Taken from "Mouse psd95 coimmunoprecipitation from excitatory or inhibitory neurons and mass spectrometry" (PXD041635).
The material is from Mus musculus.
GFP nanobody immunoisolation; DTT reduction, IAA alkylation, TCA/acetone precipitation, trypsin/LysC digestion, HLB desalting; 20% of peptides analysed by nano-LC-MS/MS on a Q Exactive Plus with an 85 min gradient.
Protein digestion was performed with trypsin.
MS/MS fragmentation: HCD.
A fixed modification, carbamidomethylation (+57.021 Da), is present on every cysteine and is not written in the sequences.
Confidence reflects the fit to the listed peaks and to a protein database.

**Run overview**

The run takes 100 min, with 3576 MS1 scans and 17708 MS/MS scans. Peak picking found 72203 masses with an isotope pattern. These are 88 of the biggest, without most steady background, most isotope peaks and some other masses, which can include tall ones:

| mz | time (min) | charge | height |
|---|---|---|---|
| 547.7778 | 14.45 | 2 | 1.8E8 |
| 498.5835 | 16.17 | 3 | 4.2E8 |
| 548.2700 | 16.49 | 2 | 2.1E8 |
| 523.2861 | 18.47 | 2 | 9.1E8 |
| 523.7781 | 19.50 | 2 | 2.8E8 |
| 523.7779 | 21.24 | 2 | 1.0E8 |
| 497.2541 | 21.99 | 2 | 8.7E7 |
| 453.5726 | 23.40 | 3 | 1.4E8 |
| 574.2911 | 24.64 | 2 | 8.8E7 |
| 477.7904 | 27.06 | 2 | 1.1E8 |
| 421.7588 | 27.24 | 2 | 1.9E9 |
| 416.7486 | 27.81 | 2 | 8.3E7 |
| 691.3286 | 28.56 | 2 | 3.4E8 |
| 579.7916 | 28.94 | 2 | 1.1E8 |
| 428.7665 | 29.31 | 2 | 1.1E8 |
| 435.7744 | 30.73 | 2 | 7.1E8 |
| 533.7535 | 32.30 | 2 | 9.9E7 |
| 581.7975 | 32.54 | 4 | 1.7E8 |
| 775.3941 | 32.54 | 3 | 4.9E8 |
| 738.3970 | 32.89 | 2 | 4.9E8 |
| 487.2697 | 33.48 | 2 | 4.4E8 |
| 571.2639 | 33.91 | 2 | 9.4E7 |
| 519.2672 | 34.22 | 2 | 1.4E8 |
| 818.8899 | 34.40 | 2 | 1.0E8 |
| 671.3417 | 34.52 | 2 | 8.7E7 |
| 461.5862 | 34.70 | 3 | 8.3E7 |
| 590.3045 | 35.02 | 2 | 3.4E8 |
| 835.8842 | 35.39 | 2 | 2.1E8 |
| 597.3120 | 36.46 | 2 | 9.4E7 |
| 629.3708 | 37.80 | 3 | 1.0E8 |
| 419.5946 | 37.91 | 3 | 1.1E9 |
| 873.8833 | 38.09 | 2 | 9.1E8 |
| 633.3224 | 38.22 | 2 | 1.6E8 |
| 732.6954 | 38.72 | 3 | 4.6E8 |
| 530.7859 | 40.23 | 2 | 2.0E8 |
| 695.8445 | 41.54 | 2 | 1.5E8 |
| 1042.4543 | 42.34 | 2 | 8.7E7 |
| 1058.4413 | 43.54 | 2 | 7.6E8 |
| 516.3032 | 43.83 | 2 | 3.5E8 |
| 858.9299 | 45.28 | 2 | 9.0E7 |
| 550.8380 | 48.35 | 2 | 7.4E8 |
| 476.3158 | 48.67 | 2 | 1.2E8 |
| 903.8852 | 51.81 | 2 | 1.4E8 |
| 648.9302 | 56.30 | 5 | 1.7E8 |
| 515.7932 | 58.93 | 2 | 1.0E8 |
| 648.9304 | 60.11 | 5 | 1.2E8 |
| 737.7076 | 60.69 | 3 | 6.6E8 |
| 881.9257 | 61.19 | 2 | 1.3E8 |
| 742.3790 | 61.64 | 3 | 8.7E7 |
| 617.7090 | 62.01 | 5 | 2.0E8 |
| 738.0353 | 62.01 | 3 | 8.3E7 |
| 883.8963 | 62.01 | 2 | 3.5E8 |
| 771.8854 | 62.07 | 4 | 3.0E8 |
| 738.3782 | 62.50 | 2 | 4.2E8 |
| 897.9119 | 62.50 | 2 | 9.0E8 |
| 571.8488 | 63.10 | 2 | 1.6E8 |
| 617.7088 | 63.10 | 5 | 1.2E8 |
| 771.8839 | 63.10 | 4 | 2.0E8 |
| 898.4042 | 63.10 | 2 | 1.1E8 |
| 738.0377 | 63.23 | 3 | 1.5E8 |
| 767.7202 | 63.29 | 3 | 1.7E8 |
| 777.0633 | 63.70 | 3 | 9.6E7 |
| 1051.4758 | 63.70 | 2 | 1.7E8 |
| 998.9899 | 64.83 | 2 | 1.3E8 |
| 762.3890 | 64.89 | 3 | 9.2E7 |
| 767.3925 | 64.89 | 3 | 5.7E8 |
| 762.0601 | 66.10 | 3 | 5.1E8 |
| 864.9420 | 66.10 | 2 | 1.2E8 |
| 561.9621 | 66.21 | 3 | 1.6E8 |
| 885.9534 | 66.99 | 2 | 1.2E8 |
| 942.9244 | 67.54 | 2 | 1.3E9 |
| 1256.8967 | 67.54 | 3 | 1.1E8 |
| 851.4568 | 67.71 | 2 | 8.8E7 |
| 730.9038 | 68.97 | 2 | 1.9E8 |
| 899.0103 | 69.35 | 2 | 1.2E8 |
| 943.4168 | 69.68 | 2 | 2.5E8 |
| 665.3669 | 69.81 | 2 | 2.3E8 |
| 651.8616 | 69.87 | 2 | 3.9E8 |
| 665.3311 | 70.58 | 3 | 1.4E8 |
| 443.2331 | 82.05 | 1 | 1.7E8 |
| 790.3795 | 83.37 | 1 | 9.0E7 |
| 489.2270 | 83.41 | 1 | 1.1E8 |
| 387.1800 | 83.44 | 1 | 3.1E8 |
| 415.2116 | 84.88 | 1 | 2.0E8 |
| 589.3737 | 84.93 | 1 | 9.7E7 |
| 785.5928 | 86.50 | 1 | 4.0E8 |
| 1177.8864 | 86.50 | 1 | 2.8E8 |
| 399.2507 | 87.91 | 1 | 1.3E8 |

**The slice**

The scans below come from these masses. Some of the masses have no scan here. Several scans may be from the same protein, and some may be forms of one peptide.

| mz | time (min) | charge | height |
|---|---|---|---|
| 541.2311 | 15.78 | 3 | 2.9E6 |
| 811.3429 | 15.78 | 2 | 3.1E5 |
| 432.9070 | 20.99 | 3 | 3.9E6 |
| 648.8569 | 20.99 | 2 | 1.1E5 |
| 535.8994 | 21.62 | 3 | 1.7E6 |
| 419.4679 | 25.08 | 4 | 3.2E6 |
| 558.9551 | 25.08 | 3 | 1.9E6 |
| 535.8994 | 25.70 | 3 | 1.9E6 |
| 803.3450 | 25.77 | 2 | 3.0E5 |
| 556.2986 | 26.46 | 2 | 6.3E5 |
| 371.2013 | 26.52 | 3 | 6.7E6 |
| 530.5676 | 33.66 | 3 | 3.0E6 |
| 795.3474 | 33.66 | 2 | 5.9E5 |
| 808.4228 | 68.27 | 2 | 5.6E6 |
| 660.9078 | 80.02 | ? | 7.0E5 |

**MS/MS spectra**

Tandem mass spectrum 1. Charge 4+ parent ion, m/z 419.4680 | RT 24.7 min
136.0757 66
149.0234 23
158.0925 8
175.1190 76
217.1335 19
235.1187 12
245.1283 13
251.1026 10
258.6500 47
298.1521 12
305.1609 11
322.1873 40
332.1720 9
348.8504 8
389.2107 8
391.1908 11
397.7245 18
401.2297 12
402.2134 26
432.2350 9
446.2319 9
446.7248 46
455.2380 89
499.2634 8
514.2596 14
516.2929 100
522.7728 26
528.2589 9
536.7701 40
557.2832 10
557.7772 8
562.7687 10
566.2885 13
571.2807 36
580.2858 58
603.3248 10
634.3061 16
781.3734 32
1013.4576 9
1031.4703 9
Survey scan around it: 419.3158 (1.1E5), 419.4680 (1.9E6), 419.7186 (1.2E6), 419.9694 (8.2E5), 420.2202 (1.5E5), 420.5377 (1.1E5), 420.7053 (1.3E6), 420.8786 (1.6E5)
Peak labels: y1 +R at 175.1190 | y2 +F at 322.1873 | y4 +PP at 516.2929 | y4++ at 258.6500 | y5 +S at 603.3248 | b6++ at 397.7245 | b7++ +D at 455.2380 | b8++ +Y at 536.7701 | b9++ +S at 580.2858 | y1-NH3 at 158.0925 | y2-NH3 at 305.1609 | y3-H2O at 401.2297 | y3-NH3 at 402.2134 | y4-NH3 at 499.2634 | b6-NH3++ at 389.2107 | b7-H2O++ at 446.2319 | b7-NH3++ at 446.7248 | b8-NH3++ at 528.2589 | b9-H2O++ at 571.2807 | int PF-CO at 217.1335 | int PH at 235.1187 | int PF at 245.1283 | int YS at 251.1026 | int FQR at 432.2350 | imm. Y at 136.0757
Match: KFQRPHDYSPPFR
P(correct): 0.99
Source protein: Glutamate receptor ionotropic, NMDA 2A (Grin2a, P35436)

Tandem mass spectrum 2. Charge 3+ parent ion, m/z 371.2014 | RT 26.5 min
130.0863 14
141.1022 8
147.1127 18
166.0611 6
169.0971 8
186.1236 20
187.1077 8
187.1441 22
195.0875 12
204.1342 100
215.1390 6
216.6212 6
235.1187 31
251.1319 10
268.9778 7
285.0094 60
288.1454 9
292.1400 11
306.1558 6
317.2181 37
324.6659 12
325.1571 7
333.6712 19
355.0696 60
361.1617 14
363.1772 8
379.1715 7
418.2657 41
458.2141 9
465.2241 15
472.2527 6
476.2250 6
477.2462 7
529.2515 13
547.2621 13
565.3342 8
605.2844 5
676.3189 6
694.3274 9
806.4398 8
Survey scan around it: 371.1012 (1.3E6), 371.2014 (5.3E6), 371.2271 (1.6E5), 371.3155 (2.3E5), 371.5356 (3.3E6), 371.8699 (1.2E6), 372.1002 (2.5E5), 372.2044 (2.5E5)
Peak labels: y1 +K at 147.1127 | y2 +G at 204.1342 | y3 +I at 317.2181 | y4 +T at 418.2657 | y5 +F at 565.3342 | y8 +GPS at 806.4398 | y9++ +H at 472.2527 | b2 +AP at 169.0971 | b3 +H at 306.1558 | b4 +G at 363.1772 | b6 +PS at 547.2621 | b7 +F at 694.3274 | y1-NH3 at 130.0863 | y2-H2O at 186.1236 | y2-NH3 at 187.1077 | b3-H2O at 288.1454 | b6-H2O at 529.2515 | b7-H2O at 676.3189 | a2 at 141.1022 | int TI-CO at 187.1441 | int HG at 195.0875 | int TI at 215.1390 | int PH at 235.1187 | int PHG at 292.1400 | int HGPS at 379.1715 | int PHGPS at 476.2250
Match: APHGPSFTIGK
P(correct): 0.99
Source protein: Glutamate receptor ionotropic, NMDA 2A (Grin2a, P35436)

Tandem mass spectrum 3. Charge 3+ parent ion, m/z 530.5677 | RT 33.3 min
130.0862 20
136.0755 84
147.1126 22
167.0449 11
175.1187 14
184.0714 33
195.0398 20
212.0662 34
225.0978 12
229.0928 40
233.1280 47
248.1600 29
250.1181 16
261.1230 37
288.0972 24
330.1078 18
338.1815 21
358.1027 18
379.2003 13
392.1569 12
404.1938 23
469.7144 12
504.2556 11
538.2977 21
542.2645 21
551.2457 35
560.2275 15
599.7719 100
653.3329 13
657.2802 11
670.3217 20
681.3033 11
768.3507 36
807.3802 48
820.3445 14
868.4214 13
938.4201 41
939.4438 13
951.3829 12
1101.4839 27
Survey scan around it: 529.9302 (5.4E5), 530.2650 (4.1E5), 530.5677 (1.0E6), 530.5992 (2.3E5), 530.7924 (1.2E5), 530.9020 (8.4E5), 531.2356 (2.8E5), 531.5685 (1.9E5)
Peak labels: y1 +K at 147.1126 | y2 +T at 248.1600 | y3 +M at 379.2003 | y4 +Y at 542.2645 | y5 +Q at 670.3217 | y6 +H at 807.3802 | y6++ at 404.1938 | y7 +M at 938.4201 | y7++ at 469.7144 | y8 +Y at 1101.4839 | y8++ at 551.2457 | y9++ +P at 599.7719 | y10++ +Y at 681.3033 | b2 +NN at 229.0928 | b3 +Y at 392.1569 | y1-NH3 at 130.0862 | b2-NH3 at 212.0662 | int YP-CO at 233.1280 | int YP at 261.1230 | int YMHQ at 560.2275 | int PYMHQ at 657.2802 | int PYMHQY at 820.3445 | imm. Y at 136.0755
Match: NNYPYMHQYMTK
P(correct): 0.99
Source protein: Glutamate receptor ionotropic, NMDA 2A (Grin2a, P35436)

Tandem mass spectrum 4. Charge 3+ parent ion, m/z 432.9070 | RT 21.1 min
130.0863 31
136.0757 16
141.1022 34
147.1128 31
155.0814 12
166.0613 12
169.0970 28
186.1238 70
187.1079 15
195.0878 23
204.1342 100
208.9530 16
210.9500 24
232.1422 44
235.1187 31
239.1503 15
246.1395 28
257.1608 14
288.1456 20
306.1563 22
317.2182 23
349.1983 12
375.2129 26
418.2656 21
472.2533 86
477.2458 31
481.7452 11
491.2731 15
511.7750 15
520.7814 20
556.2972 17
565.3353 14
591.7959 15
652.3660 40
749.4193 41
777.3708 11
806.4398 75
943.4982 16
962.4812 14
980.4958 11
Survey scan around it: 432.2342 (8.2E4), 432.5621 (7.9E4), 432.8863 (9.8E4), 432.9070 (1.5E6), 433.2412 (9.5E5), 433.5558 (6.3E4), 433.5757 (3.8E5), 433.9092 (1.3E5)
Relative to scan 2, the neutral mass is about 185.12 Da heavier. Shared peaks include scan 2's y1, y2, y3, y4, y5, y8 and y9++. Moved by the same mass: scan 2's b3 to 491.2731 (b5 here).
Peak labels: y1 +K at 147.1128 | y2 +G at 204.1342 | y3 +I at 317.2182 | y4 +T at 418.2656 | y5 +F at 565.3353 | y6 +S at 652.3660 | y7 +P at 749.4193 | y7++ at 375.2129 | y8 +G at 806.4398 | y9 +H at 943.4982 | y9++ at 472.2533 | y10++ +P at 520.7814 | y11++ +A at 556.2972 | b2 +GK at 186.1238 | b3 +A at 257.1608 | b5 +PH at 491.2731 | b5++ at 246.1395 | b10 at 980.4958 | y1-NH3 at 130.0863 | y2-NH3 at 187.1079 | y10-H2O++ at 511.7750 | b2-NH3 at 169.0970 | b3-H2O at 239.1503 | b10-H2O at 962.4812 | b10-H2O++ at 481.7452 | int GP at 155.0814 | int HG at 195.0878 | int PH at 235.1187 | int APH at 306.1563
Match: GKAPHGPSFTIGK
P(correct): 0.99
Source protein: Glutamate receptor ionotropic, NMDA 2A (Grin2a, P35436)

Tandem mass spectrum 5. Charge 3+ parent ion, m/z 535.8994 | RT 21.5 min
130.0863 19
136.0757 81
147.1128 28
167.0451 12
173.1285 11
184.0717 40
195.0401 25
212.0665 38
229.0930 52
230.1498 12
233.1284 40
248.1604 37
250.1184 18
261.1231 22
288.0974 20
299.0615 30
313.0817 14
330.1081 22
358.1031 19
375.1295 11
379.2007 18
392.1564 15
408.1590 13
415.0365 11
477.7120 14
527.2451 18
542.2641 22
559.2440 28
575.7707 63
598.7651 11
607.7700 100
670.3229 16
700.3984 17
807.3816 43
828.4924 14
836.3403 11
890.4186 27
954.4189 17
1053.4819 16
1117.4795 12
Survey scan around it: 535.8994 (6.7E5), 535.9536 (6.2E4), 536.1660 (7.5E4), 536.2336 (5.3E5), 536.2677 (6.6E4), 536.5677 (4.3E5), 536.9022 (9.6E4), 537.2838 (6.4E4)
Compared with scan 3, the neutral mass is about 16.00 Da heavier. The peaks in common include scan 3's b2, b3, y1, y2, y3, y4, y5 and y6. Shifted by that mass, divided by the ion's charge: scan 3's y7 to 954.4189, y7++ to 477.7120, y8 to 1117.4795, y8++ to 559.2440, y9++ to 607.7700.
Peak labels: y1 +K at 147.1128 | y2 +T at 248.1604 | y3 +M at 379.2007 | y4 +Y at 542.2641 | y5 +Q at 670.3229 | y6 +H at 807.3816 | y7 +M(ox) at 954.4189 | y7++ at 477.7120 | y8 +Y at 1117.4795 | y8++ at 559.2440 | y9++ +P at 607.7700 | b2 +NN at 229.0930 | b3 +Y at 392.1564 | y1-NH3 at 130.0863 | y2-H2O at 230.1498 | y7-CH4SO at 890.4186 | y8-CH4SO at 1053.4819 | y8-CH4SO++ at 527.2451 | y9-CH4SO++ at 575.7707 | y9-H2O++ at 598.7651 | b2-NH3 at 212.0665 | b3-NH3 at 375.1295 | int YP-CO at 233.1284 | int YP at 261.1231 | int PYM(ox) at 408.1590 | int PYM(ox)HQY at 836.3403 | imm. Y at 136.0757
Match: NNYPYM(ox)HQYMTK
P(correct): 0.99
Source protein: Glutamate receptor ionotropic, NMDA 2A (Grin2a, P35436)

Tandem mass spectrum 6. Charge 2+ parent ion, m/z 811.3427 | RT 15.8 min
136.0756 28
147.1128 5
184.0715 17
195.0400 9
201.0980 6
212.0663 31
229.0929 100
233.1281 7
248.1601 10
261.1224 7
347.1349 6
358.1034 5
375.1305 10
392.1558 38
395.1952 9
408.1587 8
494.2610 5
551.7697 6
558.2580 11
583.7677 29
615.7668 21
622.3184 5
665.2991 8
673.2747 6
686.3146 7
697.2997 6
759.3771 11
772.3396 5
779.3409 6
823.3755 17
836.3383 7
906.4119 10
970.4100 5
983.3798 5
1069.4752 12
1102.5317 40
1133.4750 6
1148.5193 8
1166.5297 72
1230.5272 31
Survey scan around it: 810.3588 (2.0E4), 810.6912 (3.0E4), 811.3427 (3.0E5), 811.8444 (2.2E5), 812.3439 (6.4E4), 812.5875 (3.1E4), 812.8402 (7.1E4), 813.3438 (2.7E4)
Compared with scan 5, this peptide measures about 15.99 Da heavier. The peaks in common include that scan's b2, b3, y1 and y2. Shifted by that mass: scan 5's y3 to 395.1952, y4 to 558.2580, y5 to 686.3146, y6 to 823.3755, y7 to 970.4100.
Peak labels: y1 +K at 147.1128 | y2 +T at 248.1601 | y3 +M(ox) at 395.1952 | y4 +Y at 558.2580 | y5 +Q at 686.3146 | y6 +H at 823.3755 | y7 +M(ox) at 970.4100 | y8 +Y at 1133.4750 | y9 +P at 1230.5272 | y9++ at 615.7668 | y10++ +Y at 697.2997 | b2 +NN at 229.0929 | b3 +Y at 392.1558 | y4-CH4SO at 494.2610 | y5-CH4SO at 622.3184 | y6-CH4SO at 759.3771 | y7-CH4SO at 906.4119 | y8-CH4SO at 1069.4752 | y9-CH4SO at 1166.5297 | y9-CH4SO++ at 583.7677 | y10-CH4SO++ at 665.2991 | b2-NH3 at 212.0663 | b3-NH3 at 375.1305 | a2 at 201.0980 | parent-CH4SO++ at 779.3409 | int YP-CO at 233.1281 | int YP at 261.1224 | int PYM(ox) at 408.1587 | int PYM(ox)HQ at 673.2747 | int PYM(ox)HQY at 836.3383 | imm. Y at 136.0756
Match: NNYPYM(ox)HQYM(ox)TK
P(correct): 0.99
Source protein: Glutamate receptor ionotropic, NMDA 2A (Grin2a, P35436)

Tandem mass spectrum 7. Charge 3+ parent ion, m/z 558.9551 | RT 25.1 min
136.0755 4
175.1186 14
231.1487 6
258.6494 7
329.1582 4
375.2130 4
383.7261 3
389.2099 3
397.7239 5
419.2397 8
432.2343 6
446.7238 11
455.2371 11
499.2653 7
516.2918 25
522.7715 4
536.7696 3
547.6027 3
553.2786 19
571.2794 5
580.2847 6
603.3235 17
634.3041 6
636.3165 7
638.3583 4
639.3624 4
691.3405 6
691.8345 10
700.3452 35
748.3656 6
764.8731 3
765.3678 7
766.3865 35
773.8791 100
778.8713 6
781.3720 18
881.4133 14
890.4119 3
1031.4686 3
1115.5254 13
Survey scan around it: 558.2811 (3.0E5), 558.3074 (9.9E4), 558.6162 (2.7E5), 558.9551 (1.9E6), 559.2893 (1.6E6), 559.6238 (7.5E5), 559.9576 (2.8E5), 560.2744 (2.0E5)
Same neutral mass as scan 1, in a different charge state and at about the same time. Recurring here: scan 1's b6++, b7++, b8++, b9++, y1, y4, y4++ and y5.
Peak labels: y1 +R at 175.1186 | y3 +PF at 419.2397 | y4 +P at 516.2918 | y4++ at 258.6494 | y5 +S at 603.3235 | y6 +Y at 766.3865 | y7 +D at 881.4133 | y9 +PH at 1115.5254 | y10++ +R at 636.3165 | y11++ +Q at 700.3452 | y12++ +F at 773.8791 | b6++ at 397.7239 | b7++ +D at 455.2371 | b8++ +Y at 536.7696 | b9++ +S at 580.2847 | y4-NH3 at 499.2653 | y11-H2O++ at 691.3405 | y11-NH3++ at 691.8345 | y12-H2O++ at 764.8731 | y12-NH3++ at 765.3678 | b6-NH3++ at 389.2099 | b7-NH3++ at 446.7238 | b9-H2O++ at 571.2794 | parent-NH3+++ at 553.2786 | int FQR at 432.2343 | imm. Y at 136.0755
Match: KFQRPHDYSPPFR
P(correct): 0.99
Source protein: Glutamate receptor ionotropic, NMDA 2A (Grin2a, P35436)

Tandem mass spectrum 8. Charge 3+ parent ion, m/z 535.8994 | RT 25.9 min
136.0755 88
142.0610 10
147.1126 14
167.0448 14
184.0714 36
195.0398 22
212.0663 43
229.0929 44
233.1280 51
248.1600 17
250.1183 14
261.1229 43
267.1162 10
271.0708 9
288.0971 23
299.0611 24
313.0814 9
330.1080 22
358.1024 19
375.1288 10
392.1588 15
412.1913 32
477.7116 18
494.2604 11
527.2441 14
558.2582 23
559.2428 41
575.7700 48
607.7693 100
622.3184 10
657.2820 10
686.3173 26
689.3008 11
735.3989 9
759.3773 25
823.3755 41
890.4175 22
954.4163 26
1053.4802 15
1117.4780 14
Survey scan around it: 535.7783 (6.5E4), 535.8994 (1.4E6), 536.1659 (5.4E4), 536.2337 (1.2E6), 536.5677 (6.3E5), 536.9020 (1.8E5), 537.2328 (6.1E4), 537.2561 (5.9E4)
Same precursor as scan 5, but 4 min later. A modification may sit on another residue here, which would move the fragments between the two sites. Recurring here: scan 5's b3, y1, y2, y7, y7++, y8, y8++ and y9++.
Peak labels: y1 +K at 147.1126 | y2 +T at 248.1600 | y4 +YM(ox) at 558.2582 | y5 +Q at 686.3173 | y6 +H at 823.3755 | y6++ at 412.1913 | y7 +M at 954.4163 | y7++ at 477.7116 | y8 +Y at 1117.4780 | y8++ at 559.2428 | y9++ +P at 607.7693 | y10++ +Y at 689.3008 | b2 +NN at 229.0929 | b3 +Y at 392.1588 | y4-CH4SO at 494.2604 | y5-CH4SO at 622.3184 | y6-CH4SO at 759.3773 | y7-CH4SO at 890.4175 | y8-CH4SO at 1053.4802 | y8-CH4SO++ at 527.2441 | y9-CH4SO++ at 575.7700 | b2-NH3 at 212.0663 | b3-NH3 at 375.1288 | int YP-CO at 233.1280 | int YP at 261.1229 | int PYMHQ at 657.2820 | imm. Y at 136.0755
Match: NNYPYMHQYM(ox)TK
P(correct): 0.99
Source protein: Glutamate receptor ionotropic, NMDA 2A (Grin2a, P35436)

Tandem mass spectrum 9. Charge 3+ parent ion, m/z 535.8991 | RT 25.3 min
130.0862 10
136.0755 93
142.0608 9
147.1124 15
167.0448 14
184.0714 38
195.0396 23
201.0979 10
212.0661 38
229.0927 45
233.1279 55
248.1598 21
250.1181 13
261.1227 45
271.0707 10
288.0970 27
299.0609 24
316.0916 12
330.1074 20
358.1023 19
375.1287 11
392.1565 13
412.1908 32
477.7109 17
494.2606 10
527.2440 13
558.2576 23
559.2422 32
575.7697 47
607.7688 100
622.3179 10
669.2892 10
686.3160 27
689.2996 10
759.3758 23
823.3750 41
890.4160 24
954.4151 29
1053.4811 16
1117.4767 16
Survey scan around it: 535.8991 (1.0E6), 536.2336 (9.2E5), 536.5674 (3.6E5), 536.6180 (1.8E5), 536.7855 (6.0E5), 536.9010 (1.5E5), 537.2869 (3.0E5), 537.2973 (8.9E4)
Same precursor as scan 5, but 4 min later. A modification may sit on another residue here, which would move the fragments between the two sites. Recurring here: that scan's b3, y1, y2, y7, y7++, y8, y8++ and y9++.
Peak labels: y1 +K at 147.1124 | y2 +T at 248.1598 | y4 +YM(ox) at 558.2576 | y5 +Q at 686.3160 | y6 +H at 823.3750 | y6++ at 412.1908 | y7 +M at 954.4151 | y7++ at 477.7109 | y8 +Y at 1117.4767 | y8++ at 559.2422 | y9++ +P at 607.7688 | y10++ +Y at 689.2996 | b2 +NN at 229.0927 | b3 +Y at 392.1565 | y1-NH3 at 130.0862 | y4-CH4SO at 494.2606 | y5-CH4SO at 622.3179 | y5-NH3 at 669.2892 | y6-CH4SO at 759.3758 | y7-CH4SO at 890.4160 | y8-CH4SO at 1053.4811 | y8-CH4SO++ at 527.2440 | y9-CH4SO++ at 575.7697 | b2-NH3 at 212.0661 | b3-NH3 at 375.1287 | a2 at 201.0979 | int YP-CO at 233.1279 | int YP at 261.1227 | imm. Y at 136.0755
Match: NNYPYMHQYM(ox)TK
P(correct): 0.99
Source protein: Glutamate receptor ionotropic, NMDA 2A (Grin2a, P35436)

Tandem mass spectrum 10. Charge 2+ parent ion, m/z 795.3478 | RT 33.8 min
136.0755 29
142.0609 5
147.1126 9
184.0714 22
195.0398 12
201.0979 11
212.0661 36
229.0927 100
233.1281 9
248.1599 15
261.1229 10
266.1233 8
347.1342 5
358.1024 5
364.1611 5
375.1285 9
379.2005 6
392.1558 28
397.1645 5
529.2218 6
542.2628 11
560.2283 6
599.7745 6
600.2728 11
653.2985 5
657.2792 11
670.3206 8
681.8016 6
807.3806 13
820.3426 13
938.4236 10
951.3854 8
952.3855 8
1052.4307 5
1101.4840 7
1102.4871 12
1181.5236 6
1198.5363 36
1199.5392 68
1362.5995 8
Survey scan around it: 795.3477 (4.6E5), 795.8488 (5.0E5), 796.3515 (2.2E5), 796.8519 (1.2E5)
The same neutral mass as scan 3, in a different charge state and at about the same time. Shared peaks include scan 3's y2, y3, y4, y5, y6, y7, y8 and y9++.
Peak labels: y1 +K at 147.1126 | y2 +T at 248.1599 | y3 +M at 379.2005 | y4 +Y at 542.2628 | y5 +Q at 670.3206 | y6 +H at 807.3806 | y7 +M at 938.4236 | y8 +Y at 1101.4840 | y9 +P at 1198.5363 | y9++ at 599.7745 | b2 +NN at 229.0927 | b3 +Y at 392.1558 | y5-NH3 at 653.2985 | b2-NH3 at 212.0661 | b3-NH3 at 375.1285 | a2 at 201.0979 | a3 at 364.1611 | int YP-CO at 233.1281 | int YP at 261.1229 | int HQ at 266.1233 | int MHQ at 397.1645 | int PYMH at 529.2218 | int YMHQ at 560.2283 | int PYMHQ at 657.2792 | int PYMHQY at 820.3426 | imm. Y at 136.0755
Match: NNYPYMHQYMTK
P(correct): 0.99
Source protein: Glutamate receptor ionotropic, NMDA 2A (Grin2a, P35436)

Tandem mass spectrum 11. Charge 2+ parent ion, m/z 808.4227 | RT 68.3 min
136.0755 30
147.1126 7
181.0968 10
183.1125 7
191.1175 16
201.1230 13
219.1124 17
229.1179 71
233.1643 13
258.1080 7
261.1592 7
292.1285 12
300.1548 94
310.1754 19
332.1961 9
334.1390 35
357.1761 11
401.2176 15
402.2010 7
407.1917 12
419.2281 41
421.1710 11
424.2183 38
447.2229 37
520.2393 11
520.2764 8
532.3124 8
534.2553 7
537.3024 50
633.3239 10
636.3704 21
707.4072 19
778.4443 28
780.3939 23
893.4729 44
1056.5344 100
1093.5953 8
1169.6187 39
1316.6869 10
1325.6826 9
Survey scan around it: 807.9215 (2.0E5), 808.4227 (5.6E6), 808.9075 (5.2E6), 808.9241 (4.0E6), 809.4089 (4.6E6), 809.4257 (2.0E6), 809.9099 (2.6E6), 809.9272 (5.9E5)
Peak labels: y1 +K at 147.1126 | y2 +Y at 310.1754 | y3 +N at 424.2183 | y4 +L at 537.3024 | y5 +V at 636.3704 | y6 +A at 707.4072 | y7 +A at 778.4443 | y8 +D at 893.4729 | y9 +Y at 1056.5344 | y10 +I at 1169.6187 | y11 +F at 1316.6869 | b2 +LD at 229.1179 | b3 +A at 300.1548 | b4 +F at 447.2229 | y3-NH3 at 407.1917 | y4-NH3 at 520.2764 | a2 at 201.1230 | a4 at 419.2281 | int AF-CO at 191.1175 | int AF at 219.1124 | int FI-CO at 233.1643 | int DAA at 258.1080 | int FI at 261.1592 | int AFI at 332.1961 | int DAF at 334.1390 | int DAAV at 357.1761 | int YDAA at 421.1710 | imm. Y at 136.0755
Match: LDAFIYDAAVLNYK
P(correct): 0.99
Source protein: Glutamate receptor ionotropic, NMDA 2A (Grin2a, P35436)

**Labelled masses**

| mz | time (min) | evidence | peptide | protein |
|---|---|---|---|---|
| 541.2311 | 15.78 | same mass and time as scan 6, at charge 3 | NNYPYM(ox)HQYM(ox)TK | Grin2a |
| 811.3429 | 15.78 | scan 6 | NNYPYM(ox)HQYM(ox)TK | Grin2a |
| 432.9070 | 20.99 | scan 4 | GKAPHGPSFTIGK | Grin2a |
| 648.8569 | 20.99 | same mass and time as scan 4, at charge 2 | GKAPHGPSFTIGK | Grin2a |
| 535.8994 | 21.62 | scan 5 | NNYPYM(ox)HQYMTK | Grin2a |
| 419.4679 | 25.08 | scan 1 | KFQRPHDYSPPFR | Grin2a |
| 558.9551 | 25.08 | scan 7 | KFQRPHDYSPPFR | Grin2a |
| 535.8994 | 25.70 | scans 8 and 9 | NNYPYMHQYM(ox)TK | Grin2a |
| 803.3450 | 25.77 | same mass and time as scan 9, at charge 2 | NNYPYMHQYM(ox)TK | Grin2a |
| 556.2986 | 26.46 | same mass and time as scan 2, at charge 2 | APHGPSFTIGK | Grin2a |
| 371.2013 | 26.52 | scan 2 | APHGPSFTIGK | Grin2a |
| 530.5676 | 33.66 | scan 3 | NNYPYMHQYMTK | Grin2a |
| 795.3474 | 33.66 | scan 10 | NNYPYMHQYMTK | Grin2a |
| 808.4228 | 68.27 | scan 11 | LDAFIYDAAVLNYK | Grin2a |
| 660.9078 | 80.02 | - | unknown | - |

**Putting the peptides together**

- Scans 1, 2, 3, 4, 5, 6, 7, 8, 9, 10 and 11: 5 peptides of Glutamate receptor ionotropic, NMDA 2A (Grin2a, P35436). These scans cover residues 591-603, 669-681, 696-707 and 725-738 of its 1464 residues.